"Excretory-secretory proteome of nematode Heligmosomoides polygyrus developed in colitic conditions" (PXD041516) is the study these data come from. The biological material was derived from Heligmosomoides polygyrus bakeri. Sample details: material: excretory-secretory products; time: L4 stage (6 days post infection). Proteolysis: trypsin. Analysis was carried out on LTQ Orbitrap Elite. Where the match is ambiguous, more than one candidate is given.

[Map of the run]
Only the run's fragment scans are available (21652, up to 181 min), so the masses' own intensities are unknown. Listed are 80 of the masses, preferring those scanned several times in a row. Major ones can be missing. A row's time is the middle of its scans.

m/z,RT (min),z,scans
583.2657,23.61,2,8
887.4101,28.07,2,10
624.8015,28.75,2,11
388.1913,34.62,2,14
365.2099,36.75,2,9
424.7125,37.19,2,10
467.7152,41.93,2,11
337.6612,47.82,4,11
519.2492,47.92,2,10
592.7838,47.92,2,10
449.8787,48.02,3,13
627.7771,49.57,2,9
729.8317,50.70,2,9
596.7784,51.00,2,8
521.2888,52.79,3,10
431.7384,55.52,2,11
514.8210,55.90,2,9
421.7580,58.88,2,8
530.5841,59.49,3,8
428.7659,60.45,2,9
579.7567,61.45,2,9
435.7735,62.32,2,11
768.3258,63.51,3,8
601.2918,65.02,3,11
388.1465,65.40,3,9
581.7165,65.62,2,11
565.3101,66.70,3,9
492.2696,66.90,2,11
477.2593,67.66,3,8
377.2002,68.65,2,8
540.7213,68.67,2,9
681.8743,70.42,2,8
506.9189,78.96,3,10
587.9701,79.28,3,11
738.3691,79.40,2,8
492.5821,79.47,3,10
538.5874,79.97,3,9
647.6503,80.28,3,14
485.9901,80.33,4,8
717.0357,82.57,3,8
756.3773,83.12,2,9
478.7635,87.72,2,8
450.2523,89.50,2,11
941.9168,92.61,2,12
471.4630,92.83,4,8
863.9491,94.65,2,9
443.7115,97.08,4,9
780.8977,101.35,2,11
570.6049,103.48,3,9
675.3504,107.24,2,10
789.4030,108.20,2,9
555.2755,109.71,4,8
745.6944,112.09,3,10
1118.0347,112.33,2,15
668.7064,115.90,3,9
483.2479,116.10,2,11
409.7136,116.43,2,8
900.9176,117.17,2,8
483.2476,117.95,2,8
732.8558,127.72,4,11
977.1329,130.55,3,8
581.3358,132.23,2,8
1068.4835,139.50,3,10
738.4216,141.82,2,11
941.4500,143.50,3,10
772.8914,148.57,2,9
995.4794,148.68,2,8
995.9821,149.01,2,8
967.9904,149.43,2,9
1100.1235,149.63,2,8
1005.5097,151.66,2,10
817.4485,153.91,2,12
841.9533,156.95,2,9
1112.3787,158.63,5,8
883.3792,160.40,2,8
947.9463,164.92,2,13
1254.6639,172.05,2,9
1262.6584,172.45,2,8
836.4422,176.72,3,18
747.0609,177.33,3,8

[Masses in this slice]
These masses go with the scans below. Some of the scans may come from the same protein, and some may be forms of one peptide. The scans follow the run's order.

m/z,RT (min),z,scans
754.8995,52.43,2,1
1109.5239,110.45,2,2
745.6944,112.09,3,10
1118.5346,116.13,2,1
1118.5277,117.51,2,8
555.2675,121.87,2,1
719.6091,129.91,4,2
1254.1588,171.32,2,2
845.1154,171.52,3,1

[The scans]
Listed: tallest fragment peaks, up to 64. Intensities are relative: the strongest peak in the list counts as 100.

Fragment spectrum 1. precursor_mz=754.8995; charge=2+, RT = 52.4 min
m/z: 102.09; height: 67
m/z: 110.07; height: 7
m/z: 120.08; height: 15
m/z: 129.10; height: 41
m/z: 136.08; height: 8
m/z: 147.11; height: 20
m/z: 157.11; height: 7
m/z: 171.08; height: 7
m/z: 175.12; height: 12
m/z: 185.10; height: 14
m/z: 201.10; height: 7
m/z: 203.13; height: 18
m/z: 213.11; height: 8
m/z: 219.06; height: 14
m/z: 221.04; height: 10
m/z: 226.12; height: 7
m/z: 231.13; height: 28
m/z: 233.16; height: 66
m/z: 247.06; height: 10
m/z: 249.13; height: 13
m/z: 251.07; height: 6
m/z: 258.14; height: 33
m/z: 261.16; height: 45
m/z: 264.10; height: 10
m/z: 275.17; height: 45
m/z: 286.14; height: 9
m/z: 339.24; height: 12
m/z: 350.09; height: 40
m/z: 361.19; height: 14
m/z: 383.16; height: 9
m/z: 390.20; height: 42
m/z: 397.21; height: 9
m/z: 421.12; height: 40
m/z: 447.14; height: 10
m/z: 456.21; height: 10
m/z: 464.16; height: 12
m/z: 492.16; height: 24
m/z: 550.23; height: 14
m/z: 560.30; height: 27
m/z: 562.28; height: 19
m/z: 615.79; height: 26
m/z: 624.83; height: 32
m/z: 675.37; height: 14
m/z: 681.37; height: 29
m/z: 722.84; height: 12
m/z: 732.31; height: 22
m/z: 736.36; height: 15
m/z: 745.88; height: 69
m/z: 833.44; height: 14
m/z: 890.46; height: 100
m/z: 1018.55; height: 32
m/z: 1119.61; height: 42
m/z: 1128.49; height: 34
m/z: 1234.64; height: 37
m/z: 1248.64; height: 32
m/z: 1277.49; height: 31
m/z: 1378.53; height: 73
Matched peaks: 147.11 is y1 | 275.17 is y2 | 562.28 is y5 | 675.37 is y6 | 833.44 is y8 | 890.46 is y9 | 1018.55 is y10 | 1248.64 is y12 | 624.83 is y12²⁺ | 681.37 is y13²⁺ | 261.16 is b2 | 390.20 is b3 | 1119.61 is b11 | 560.30 is b11²⁺ | 1234.64 is b12 | 129.10 is y1-H2O | 233.16 is a2 | 745.88 is parent-H2O²⁺ | 120.08 is F immonium
Candidate: FLETKGSALTADQK 0.99

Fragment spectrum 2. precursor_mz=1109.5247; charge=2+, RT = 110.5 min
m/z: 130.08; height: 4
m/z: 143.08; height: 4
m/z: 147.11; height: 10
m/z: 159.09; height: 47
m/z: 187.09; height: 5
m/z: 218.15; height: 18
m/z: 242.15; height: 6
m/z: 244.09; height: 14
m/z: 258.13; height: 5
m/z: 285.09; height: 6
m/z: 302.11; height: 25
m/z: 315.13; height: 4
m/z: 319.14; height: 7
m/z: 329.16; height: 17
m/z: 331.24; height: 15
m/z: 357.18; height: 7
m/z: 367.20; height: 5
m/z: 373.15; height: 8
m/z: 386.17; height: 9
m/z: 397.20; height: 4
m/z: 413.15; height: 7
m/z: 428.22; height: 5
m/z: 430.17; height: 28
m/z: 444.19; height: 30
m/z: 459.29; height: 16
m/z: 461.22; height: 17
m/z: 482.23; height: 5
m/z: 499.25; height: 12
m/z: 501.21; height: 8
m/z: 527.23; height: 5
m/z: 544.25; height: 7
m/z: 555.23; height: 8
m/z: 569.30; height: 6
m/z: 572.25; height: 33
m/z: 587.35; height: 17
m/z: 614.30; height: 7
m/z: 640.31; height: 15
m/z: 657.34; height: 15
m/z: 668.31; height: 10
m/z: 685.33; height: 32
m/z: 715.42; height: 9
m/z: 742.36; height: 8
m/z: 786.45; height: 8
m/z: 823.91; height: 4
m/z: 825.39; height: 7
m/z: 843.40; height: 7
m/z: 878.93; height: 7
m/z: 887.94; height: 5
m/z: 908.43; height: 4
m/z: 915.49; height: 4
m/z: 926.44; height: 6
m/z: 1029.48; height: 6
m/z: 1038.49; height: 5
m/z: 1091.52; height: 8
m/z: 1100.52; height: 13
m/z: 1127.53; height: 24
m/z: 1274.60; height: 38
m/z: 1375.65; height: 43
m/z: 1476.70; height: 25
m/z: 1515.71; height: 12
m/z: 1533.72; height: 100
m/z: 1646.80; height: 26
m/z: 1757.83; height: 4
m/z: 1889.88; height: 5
Matched peaks: 218.15 is y2 | 331.24 is y3 | 459.29 is y4 | 587.35 is y5 | 715.42 is y6 | 786.45 is y7 | 915.49 is y8 | 1127.53 is y10 | 1274.60 is y11 | 1375.65 is y12 | 1476.70 is y13 | 1533.72 is y14 | 1646.80 is y15 | 823.91 is y15²⁺ | 887.94 is y16²⁺ | 1889.88 is y17 | 1038.49 is y18²⁺ | 143.08 is b2 | 329.16 is b3 | 444.19 is b4 | 572.25 is b5 | 685.33 is b6 | 742.36 is b7 | 843.40 is b8 | 1091.52 is b10 | 1515.71 is y14-H2O | 1757.83 is y16-NH3 | 878.93 is y16-H2O²⁺ | 1029.48 is y18-H2O²⁺ | 668.31 is b6-NH3 | 825.39 is b8-H2O | 926.44 is b9-H2O | 544.25 is a5 | 657.34 is a6 | 1100.52 is parent-H2O²⁺ | 244.09 is internal DQ | 258.13 is internal AW | 302.11 is internal WD | 357.18 is internal DQL | 373.15 is internal AWD | 430.17 is internal WDQ | 501.21 is internal AWDQ | 159.09 is W immonium
Candidate: AAWDQLGTTFN[Ammonia-loss]DEAQQQLAK 0.75

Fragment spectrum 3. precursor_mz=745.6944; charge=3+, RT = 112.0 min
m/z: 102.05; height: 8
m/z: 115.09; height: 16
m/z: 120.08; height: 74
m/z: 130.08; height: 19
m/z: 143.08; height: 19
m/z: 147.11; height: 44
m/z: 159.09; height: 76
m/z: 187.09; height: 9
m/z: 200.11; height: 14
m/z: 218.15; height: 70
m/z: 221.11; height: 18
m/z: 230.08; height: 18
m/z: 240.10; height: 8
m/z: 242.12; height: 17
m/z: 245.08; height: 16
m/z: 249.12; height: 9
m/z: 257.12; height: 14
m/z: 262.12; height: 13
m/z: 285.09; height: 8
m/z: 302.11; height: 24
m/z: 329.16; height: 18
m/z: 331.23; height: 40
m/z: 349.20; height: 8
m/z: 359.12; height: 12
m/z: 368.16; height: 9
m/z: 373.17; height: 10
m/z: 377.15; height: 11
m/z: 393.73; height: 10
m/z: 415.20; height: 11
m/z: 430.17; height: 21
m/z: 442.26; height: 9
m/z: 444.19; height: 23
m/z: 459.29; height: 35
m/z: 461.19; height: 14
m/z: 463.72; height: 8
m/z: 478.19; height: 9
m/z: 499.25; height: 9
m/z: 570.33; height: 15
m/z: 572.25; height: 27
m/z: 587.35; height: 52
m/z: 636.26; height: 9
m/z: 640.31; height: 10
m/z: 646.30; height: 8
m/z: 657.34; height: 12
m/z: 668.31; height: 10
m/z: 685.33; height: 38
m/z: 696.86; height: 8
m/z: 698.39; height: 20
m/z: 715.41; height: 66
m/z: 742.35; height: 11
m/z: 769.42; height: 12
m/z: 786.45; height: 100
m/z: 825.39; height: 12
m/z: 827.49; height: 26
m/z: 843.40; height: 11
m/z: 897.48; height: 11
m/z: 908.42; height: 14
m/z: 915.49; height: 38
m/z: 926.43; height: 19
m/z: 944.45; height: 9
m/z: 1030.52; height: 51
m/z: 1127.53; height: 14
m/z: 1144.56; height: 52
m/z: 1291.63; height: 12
Matched peaks: 147.11 is y1 | 218.15 is y2 | 331.23 is y3 | 459.29 is y4 | 587.35 is y5 | 715.41 is y6 | 786.45 is y7 | 393.73 is y7²⁺ | 915.49 is y8 | 1030.52 is y9 | 1144.56 is y10 | 1291.63 is y11 | 143.08 is b2 | 329.16 is b3 | 444.19 is b4 | 572.25 is b5 | 685.33 is b6 | 742.35 is b7 | 843.40 is b8 | 944.45 is b9 | 442.26 is y4-NH3 | 570.33 is y5-NH3 | 698.39 is y6-NH3 | 769.42 is y7-NH3 | 897.48 is y8-H2O | 1127.53 is y10-NH3 | 668.31 is b6-NH3 | 825.39 is b8-H2O | 926.43 is b9-H2O | 115.09 is a2 | 657.34 is a6 | 245.08 is internal DE | 249.12 is internal TF | 257.12 is internal QQ | 262.12 is internal FN | 302.11 is internal WD | 359.12 is internal NDE | 377.15 is internal FND | 430.17 is internal WDQ | 478.19 is internal TFND | 120.08 is F immonium | 159.09 is W immonium
Candidate: AAWDQLGTTFNDEAQQQLAK 0.99

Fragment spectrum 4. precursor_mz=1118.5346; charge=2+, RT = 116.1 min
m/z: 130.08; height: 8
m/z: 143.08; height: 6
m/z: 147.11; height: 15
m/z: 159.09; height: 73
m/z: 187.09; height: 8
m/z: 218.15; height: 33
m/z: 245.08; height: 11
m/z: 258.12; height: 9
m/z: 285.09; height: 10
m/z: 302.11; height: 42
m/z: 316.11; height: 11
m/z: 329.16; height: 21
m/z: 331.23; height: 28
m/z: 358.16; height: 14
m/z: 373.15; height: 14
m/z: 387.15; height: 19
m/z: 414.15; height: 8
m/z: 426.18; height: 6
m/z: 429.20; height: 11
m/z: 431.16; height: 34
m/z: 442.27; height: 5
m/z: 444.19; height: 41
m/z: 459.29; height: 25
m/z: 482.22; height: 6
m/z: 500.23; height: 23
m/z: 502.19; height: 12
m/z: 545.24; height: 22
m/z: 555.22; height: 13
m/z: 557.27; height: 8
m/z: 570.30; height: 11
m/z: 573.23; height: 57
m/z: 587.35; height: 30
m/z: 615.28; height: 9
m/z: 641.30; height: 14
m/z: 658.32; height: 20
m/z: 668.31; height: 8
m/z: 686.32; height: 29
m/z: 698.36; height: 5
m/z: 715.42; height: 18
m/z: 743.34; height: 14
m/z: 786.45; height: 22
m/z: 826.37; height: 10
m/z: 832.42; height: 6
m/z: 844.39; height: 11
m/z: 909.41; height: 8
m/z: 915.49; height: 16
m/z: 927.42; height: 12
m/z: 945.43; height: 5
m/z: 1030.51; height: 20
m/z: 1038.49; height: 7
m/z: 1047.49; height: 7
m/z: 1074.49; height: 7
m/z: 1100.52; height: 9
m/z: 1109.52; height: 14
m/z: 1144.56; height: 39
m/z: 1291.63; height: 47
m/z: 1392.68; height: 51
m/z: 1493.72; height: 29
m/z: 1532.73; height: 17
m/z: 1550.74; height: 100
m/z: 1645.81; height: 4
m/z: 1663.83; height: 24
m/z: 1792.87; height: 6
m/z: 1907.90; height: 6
Relative to scan 3, this peptide measures about 0.99 Da heavier. Recurring here: scan 3's y3, y4, y5, y7, y8, y9, y10 and y11. Moved by the same mass: scan 3's b5 to 573.23, b6 to 686.32, b7 to 743.34, b8 to 844.39, b9 to 945.43.
Matched peaks: 147.11 is y1 | 218.15 is y2 | 331.23 is y3 | 459.29 is y4 | 587.35 is y5 | 786.45 is y7 | 915.49 is y8 | 1030.51 is y9 | 1144.56 is y10 | 1291.63 is y11 | 1392.68 is y12 | 1493.72 is y13 | 1550.74 is y14 | 1663.83 is y15 | 832.42 is y15²⁺ | 1792.87 is y16 | 1907.90 is y17 | 1047.49 is y18²⁺ | 143.08 is b2 | 329.16 is b3 | 444.19 is b4 | 573.23 is b5 | 686.32 is b6 | 743.34 is b7 | 844.39 is b8 | 945.43 is b9 | 442.27 is y4-NH3 | 1532.73 is y14-H2O | 1645.81 is y15-H2O | 1038.49 is y18-H2O²⁺ | 426.18 is b4-H2O | 555.22 is b5-H2O | 668.31 is b6-H2O | 826.37 is b8-H2O | 927.42 is b9-H2O | 1074.49 is b10-H2O | 545.24 is a5 | 658.32 is a6 | 1109.52 is parent-H2O²⁺ | 245.08 is internal DQ[Deamidated] | 258.12 is internal AW | 302.11 is internal WD | 316.11 is internal DEA | 358.16 is internal DQ[Deamidated]L | 373.15 is internal AWD | 431.16 is internal WDQ[Deamidated] | 502.19 is internal AWDQ[Deamidated] | 159.09 is W immonium
Candidate: AAWDQ[Deamidated]LGTTFNDEAQQQLAK 0.99

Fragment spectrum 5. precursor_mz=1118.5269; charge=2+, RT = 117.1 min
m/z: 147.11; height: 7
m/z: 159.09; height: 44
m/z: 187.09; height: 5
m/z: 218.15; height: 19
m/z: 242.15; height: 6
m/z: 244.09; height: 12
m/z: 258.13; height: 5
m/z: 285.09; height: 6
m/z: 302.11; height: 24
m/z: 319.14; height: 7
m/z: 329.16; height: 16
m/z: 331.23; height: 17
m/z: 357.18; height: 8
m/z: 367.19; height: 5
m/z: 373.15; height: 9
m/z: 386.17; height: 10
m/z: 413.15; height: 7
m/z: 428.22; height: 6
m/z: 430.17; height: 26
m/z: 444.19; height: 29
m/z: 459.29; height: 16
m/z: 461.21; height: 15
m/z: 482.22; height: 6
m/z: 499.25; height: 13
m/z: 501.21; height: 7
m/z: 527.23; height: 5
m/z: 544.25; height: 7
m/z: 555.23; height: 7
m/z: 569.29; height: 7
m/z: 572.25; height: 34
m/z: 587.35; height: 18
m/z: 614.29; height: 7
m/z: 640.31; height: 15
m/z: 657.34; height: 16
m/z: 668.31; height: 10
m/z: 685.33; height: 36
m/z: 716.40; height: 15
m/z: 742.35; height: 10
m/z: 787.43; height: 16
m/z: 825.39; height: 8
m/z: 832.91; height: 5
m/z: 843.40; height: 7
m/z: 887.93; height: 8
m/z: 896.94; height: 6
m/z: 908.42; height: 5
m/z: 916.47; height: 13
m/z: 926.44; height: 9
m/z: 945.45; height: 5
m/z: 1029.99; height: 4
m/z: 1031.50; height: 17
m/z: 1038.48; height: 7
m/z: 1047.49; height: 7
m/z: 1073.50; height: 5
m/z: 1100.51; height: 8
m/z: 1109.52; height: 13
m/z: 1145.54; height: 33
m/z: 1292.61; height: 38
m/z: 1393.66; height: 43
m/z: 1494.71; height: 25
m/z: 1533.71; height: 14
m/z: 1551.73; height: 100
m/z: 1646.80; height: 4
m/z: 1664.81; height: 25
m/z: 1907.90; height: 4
The same precursor as scan 4. A modification may sit on another residue here, which would move the fragments between the two sites. Shared peaks include that scan's b4, y1, y2, y3, y4, y5, y17 and y18²⁺.
Matched peaks: 147.11 is y1 | 218.15 is y2 | 331.23 is y3 | 459.29 is y4 | 587.35 is y5 | 716.40 is y6 | 787.43 is y7 | 916.47 is y8 | 1031.50 is y9 | 1145.54 is y10 | 1292.61 is y11 | 1393.66 is y12 | 1494.71 is y13 | 1551.73 is y14 | 1664.81 is y15 | 832.91 is y15²⁺ | 896.94 is y16²⁺ | 1907.90 is y17 | 1047.49 is y18²⁺ | 329.16 is b3 | 444.19 is b4 | 572.25 is b5 | 685.33 is b6 | 742.35 is b7 | 843.40 is b8 | 1533.71 is y14-H2O | 1646.80 is y15-H2O | 887.93 is y16-H2O²⁺ | 945.45 is y17-H2O²⁺ | 1038.48 is y18-H2O²⁺ | 668.31 is b6-NH3 | 825.39 is b8-H2O | 926.44 is b9-H2O | 1073.50 is b10-H2O | 544.25 is a5 | 657.34 is a6 | 1109.52 is parent-H2O²⁺ | 244.09 is internal DQ | 258.13 is internal AW | 302.11 is internal WD | 357.18 is internal DQL | 373.15 is internal AWD | 386.17 is internal Q[Deamidated]QQ | 430.17 is internal WDQ | 499.25 is internal Q[Deamidated]QQL | 501.21 is internal AWDQ | 159.09 is W immonium
Candidate: AAWDQLGTTFNDEAQ[Deamidated]QQLAK 0.98

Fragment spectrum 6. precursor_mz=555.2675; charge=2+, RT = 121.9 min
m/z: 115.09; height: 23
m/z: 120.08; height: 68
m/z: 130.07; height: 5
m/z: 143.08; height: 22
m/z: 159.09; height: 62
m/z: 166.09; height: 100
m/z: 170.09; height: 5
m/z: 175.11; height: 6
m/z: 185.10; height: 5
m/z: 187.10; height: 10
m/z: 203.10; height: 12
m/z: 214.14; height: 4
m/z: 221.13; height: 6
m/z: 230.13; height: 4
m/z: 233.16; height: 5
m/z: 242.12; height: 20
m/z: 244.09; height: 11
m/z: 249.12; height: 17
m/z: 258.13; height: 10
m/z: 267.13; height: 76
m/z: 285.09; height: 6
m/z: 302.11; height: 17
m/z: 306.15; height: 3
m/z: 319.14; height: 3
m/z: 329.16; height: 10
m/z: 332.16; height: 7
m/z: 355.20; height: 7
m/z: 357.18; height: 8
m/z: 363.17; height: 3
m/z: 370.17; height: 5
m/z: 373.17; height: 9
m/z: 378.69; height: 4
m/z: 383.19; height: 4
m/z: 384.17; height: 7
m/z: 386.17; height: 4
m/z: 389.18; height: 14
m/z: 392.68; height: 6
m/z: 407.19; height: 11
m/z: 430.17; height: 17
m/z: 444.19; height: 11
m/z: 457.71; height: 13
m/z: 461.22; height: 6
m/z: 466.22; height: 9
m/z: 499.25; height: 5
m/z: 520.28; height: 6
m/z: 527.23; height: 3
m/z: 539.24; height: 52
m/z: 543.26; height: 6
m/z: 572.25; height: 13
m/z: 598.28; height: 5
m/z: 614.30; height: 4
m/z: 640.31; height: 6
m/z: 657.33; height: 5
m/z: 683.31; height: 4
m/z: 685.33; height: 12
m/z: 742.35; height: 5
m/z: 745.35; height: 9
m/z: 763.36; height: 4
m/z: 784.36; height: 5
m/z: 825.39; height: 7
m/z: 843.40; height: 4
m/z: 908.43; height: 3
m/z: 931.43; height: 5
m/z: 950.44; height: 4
Relative to scan 3, the neutral mass is about 1125.54 Da lighter. Shared peaks include that scan's b2, b3, b4, b5, b6, b7 and b8. Shifted by that mass: that scan's y11 to 166.09 (y1 here).
Matched peaks: 166.09 is y1 | 267.13 is y2 | 143.08 is b2 | 329.16 is b3 | 444.19 is b4 | 572.25 is b5 | 685.33 is b6 | 742.35 is b7 | 843.40 is b8 | 249.12 is y2-H2O | 407.19 is y4-H2O | 520.28 is y5-H2O | 763.36 is y7-H2O | 825.39 is b8-H2O | 115.09 is a2 | 657.33 is a6 | 175.11 is internal TT-CO | 203.10 is internal TT | 244.09 is internal DQ | 302.11 is internal WD | 357.18 is internal DQL | 430.17 is internal WDQ | 543.26 is internal WDQL | 120.08 is F immonium | 159.09 is W immonium
Candidate: AAWDQLGTTF 0.99

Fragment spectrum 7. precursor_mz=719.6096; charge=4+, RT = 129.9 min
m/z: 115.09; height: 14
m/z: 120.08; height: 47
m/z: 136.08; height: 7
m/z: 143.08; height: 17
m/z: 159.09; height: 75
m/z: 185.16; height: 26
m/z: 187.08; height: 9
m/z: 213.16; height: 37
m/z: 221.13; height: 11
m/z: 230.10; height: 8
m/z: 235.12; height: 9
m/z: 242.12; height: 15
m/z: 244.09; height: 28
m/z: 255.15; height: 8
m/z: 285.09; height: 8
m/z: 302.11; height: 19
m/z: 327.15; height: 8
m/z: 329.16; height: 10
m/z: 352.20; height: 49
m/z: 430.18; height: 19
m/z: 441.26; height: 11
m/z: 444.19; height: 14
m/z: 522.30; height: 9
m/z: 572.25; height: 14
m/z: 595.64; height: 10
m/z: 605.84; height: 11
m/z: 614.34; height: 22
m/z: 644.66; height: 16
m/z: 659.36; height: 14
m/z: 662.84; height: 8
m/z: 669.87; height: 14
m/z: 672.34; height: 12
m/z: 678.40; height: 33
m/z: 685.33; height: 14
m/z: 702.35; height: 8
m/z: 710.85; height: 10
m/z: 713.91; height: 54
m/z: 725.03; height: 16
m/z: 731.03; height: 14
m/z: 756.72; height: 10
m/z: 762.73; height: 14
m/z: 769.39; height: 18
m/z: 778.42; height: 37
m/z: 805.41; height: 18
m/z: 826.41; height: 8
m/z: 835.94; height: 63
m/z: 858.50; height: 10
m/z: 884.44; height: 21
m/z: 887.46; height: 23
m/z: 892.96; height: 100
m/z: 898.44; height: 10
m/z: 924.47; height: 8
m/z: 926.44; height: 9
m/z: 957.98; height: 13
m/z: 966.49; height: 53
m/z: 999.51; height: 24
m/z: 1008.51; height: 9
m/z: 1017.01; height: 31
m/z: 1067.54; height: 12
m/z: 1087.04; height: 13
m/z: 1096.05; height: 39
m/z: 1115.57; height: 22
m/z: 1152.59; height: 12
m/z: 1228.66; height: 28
Against scan 3, the neutral mass is about 640.35 Da heavier. Shared peaks include that scan's b2, b3, b4, b5 and b6. Moved by the same mass, divided by the ion's charge: scan 3's y2 to 858.50 (y8 here), y7²⁺ to 713.91 (y13²⁺ here).
Matched peaks: 255.15 is y2 | 352.20 is y3 | 522.30 is y5 | 659.36 is y6 | 858.50 is y8 | 713.91 is y13²⁺ | 778.42 is y14²⁺ | 835.94 is y15²⁺ | 892.96 is y16²⁺ | 595.64 is y16³⁺ | 966.49 is y17²⁺ | 644.66 is y17³⁺ | 1017.01 is y18²⁺ | 1067.54 is y19²⁺ | 1096.05 is y20²⁺ | 731.03 is y20³⁺ | 1152.59 is y21²⁺ | 143.08 is b2 | 329.16 is b3 | 444.19 is b4 | 572.25 is b5 | 685.33 is b6 | 605.84 is y11-NH3²⁺ | 669.87 is y12-NH3²⁺ | 884.44 is y16-NH3²⁺ | 957.98 is y17-NH3²⁺ | 1008.51 is y18-NH3²⁺ | 1087.04 is y20-H2O²⁺ | 926.44 is b9-H2O | 115.09 is a2 | 244.09 is internal DQ | 302.11 is internal WD | 430.18 is internal WDQ | 120.08 is F immonium | 159.09 is W immonium
Candidate: AAWDQLGTTFNDEAQQQLAKHGLPHV 0.99

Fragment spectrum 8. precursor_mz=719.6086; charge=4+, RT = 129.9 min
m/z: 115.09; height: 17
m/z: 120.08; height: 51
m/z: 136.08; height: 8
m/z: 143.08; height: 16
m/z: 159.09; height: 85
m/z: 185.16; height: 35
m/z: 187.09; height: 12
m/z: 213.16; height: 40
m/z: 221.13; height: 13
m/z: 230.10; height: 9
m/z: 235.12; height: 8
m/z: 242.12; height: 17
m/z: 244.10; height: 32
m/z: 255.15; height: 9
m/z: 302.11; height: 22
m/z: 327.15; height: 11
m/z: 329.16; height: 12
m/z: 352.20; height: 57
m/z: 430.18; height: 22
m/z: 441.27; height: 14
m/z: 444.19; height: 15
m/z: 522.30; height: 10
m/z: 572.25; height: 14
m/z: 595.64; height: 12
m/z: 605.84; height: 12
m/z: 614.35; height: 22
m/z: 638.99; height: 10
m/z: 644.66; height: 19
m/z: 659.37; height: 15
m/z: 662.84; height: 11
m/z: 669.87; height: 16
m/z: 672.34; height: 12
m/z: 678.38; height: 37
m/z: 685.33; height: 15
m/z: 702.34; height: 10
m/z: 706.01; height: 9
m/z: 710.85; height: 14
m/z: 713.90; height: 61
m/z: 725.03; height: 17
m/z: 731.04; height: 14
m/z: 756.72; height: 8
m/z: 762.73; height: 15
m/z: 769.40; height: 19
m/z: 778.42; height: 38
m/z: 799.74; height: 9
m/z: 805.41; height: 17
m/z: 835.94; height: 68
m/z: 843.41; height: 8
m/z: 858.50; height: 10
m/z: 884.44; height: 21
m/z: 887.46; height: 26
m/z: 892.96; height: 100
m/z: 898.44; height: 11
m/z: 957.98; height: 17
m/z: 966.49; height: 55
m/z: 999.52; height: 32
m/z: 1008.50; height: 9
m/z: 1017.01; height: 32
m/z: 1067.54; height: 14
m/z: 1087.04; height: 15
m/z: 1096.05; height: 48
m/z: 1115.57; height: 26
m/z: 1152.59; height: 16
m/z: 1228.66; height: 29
The same precursor as scan 7 and at about the same time. Recurring here: that scan's y16³⁺, y17²⁺, y17³⁺, y18²⁺, y19²⁺, y20²⁺, y20³⁺ and y21²⁺.
Matched peaks: 255.15 is y2 | 352.20 is y3 | 522.30 is y5 | 659.37 is y6 | 858.50 is y8 | 614.35 is y11²⁺ | 678.38 is y12²⁺ | 713.90 is y13²⁺ | 778.42 is y14²⁺ | 835.94 is y15²⁺ | 892.96 is y16²⁺ | 595.64 is y16³⁺ | 966.49 is y17²⁺ | 644.66 is y17³⁺ | 1017.01 is y18²⁺ | 1067.54 is y19²⁺ | 1096.05 is y20²⁺ | 731.04 is y20³⁺ | 1152.59 is y21²⁺ | 143.08 is b2 | 329.16 is b3 | 444.19 is b4 | 572.25 is b5 | 685.33 is b6 | 605.84 is y11-NH3²⁺ | 669.87 is y12-NH3²⁺ | 884.44 is y16-NH3²⁺ | 957.98 is y17-NH3²⁺ | 1008.50 is y18-NH3²⁺ | 1087.04 is y20-H2O²⁺ | 115.09 is a2 | 244.10 is internal DQ | 302.11 is internal WD | 120.08 is F immonium | 159.09 is W immonium
Candidate: AAWDQLGTTFNDEAQQQLAKHGLPHV 0.99

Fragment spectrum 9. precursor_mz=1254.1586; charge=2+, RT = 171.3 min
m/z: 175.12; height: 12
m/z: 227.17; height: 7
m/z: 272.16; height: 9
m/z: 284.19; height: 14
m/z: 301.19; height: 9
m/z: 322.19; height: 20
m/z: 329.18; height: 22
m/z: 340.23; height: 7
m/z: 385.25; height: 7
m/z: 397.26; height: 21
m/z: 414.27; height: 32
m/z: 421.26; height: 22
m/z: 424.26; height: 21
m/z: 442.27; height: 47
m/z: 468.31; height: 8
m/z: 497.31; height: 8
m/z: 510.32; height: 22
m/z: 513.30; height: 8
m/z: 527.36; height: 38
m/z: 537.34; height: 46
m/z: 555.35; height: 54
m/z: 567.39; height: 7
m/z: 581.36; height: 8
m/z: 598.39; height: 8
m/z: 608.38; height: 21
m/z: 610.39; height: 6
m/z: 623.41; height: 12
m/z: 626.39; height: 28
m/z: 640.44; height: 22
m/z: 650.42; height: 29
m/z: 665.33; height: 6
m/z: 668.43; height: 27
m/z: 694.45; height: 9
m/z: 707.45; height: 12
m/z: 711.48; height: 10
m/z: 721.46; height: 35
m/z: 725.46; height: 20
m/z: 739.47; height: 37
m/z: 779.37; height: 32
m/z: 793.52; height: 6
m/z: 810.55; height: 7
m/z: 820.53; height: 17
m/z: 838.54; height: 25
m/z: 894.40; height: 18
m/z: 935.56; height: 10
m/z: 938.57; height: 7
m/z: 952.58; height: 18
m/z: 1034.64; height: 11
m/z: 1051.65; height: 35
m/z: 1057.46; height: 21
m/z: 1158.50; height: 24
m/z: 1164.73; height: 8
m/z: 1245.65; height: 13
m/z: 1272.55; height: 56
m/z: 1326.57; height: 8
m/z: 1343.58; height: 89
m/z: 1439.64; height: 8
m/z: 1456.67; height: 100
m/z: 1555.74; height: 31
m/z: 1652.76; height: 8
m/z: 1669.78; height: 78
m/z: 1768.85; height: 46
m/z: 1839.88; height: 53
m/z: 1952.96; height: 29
Matched peaks: 175.12 is y1 | 322.19 is y2 | 421.26 is y3 | 665.33 is y5 | 779.37 is y6 | 894.40 is y7 | 1057.46 is y8 | 1158.50 is y9 | 1272.55 is y10 | 1343.58 is y11 | 1456.67 is y12 | 1555.74 is y13 | 1669.78 is y14 | 1768.85 is y15 | 1839.88 is y16 | 1952.96 is y17 | 272.16 is b3 | 329.18 is b4 | 442.27 is b5 | 555.35 is b6 | 668.43 is b7 | 739.47 is b8 | 838.54 is b9 | 952.58 is b10 | 1051.65 is b11 | 1164.73 is b12 | 1326.57 is y11-NH3 | 1439.64 is y12-NH3 | 1652.76 is y14-NH3 | 424.26 is b5-H2O | 537.34 is b6-H2O | 650.42 is b7-H2O | 721.46 is b8-H2O | 820.53 is b9-H2O | 935.56 is b10-NH3 | 301.19 is a4 | 414.27 is a5 | 527.36 is a6 | 640.44 is a7 | 711.48 is a8 | 810.55 is a9 | 1245.65 is parent-NH3²⁺ | 385.25 is internal TGLL
Candidate: LGTGLLLAVNVLANTYDNEDVFR 0.99

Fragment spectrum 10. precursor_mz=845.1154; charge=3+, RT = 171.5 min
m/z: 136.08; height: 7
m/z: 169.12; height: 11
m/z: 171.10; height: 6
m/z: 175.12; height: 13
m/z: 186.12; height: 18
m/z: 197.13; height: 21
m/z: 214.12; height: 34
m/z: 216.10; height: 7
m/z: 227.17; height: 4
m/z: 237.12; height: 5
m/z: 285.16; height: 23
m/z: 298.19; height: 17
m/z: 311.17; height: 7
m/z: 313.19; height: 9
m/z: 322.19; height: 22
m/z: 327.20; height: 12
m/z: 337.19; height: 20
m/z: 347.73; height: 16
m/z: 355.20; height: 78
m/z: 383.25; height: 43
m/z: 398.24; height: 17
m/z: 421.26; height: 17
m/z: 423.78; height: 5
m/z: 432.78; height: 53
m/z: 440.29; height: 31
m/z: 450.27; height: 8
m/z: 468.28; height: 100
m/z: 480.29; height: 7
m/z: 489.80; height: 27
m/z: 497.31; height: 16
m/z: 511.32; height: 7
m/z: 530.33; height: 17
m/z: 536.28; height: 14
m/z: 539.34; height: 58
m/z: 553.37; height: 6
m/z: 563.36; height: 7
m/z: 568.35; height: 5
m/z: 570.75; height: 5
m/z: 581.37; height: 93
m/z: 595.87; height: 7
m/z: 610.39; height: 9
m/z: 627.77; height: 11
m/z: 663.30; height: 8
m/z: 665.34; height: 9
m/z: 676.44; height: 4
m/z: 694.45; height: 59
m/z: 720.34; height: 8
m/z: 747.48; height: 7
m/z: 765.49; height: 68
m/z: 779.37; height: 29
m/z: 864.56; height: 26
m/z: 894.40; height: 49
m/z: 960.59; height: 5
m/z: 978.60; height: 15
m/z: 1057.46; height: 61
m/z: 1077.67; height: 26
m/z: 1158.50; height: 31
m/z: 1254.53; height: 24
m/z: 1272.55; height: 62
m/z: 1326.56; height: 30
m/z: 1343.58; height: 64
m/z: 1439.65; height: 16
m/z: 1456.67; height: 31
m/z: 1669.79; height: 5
Matched peaks: 175.12 is y1 | 322.19 is y2 | 421.26 is y3 | 536.28 is y4 | 779.37 is y6 | 894.40 is y7 | 1057.46 is y8 | 1158.50 is y9 | 1272.55 is y10 | 1343.58 is y11 | 1456.67 is y12 | 1669.79 is y14 | 197.13 is b2 | 355.20 is b4 | 468.28 is b5 | 581.37 is b6 | 694.45 is b7 | 765.49 is b8 | 864.56 is b9 | 978.60 is b10 | 1077.67 is b11 | 570.75 is y9-H2O²⁺ | 1254.53 is y10-H2O | 627.77 is y10-H2O²⁺ | 1326.56 is y11-NH3 | 663.30 is y11-H2O²⁺ | 1439.65 is y12-NH3 | 337.19 is b4-H2O | 450.27 is b5-H2O | 563.36 is b6-H2O | 676.44 is b7-H2O | 747.48 is b8-H2O | 960.59 is b10-H2O | 327.20 is a4 | 440.29 is a5 | 553.37 is a6 | 214.12 is internal VN | 216.10 is internal NT | 285.16 is internal AVN | 313.19 is internal VNV | 398.24 is internal LAVN | 136.08 is Y immonium
Candidate: [Delta:H(2)C(2)]-LGTGLLLAVNVLANTYDNEDVFR 0.35

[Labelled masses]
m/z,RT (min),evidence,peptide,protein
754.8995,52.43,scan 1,FLETKGSALTADQK,GLOBIN domain-containing protein (A0A183G0G6)
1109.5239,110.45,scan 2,AAWDQLGTTFN[Ammonia-loss]DEAQQQLAK (uncertain),"GLOBIN domain-containing protein (A0A183G0G6), if the peptide is right"
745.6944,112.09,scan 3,AAWDQLGTTFNDEAQQQLAK,GLOBIN domain-containing protein (A0A183G0G6)
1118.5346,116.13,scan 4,AAWDQ[Deamidated]LGTTFNDEAQQQLAK,GLOBIN domain-containing protein (A0A183G0G6)
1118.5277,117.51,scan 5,AAWDQLGTTFNDEAQ[Deamidated]QQLAK,GLOBIN domain-containing protein (A0A183G0G6)
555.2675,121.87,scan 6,AAWDQLGTTF,GLOBIN domain-containing protein (A0A183G0G6)
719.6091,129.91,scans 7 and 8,AAWDQLGTTFNDEAQQQLAKHGLPHV,GLOBIN domain-containing protein (A0A183G0G6)
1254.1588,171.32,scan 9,LGTGLLLAVNVLANTYDNEDVFR,GLOBIN domain-containing protein (A0A183G0G6)
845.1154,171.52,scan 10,[Delta:H(2)C(2)]-LGTGLLLAVNVLANTYDNEDVFR (only a guess),"GLOBIN domain-containing protein (A0A183G0G6), if the peptide is right"

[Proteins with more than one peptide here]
- Scans 1, 3, 4, 5, 6, 7, 8 and 9: 5 peptides of GLOBIN domain-containing protein (HPBE_LOCUS14590, A0A183G0G6). These scans cover residues 85-107 and 137-176 of its 176 residues. Scans 2 and 10 may belong here too.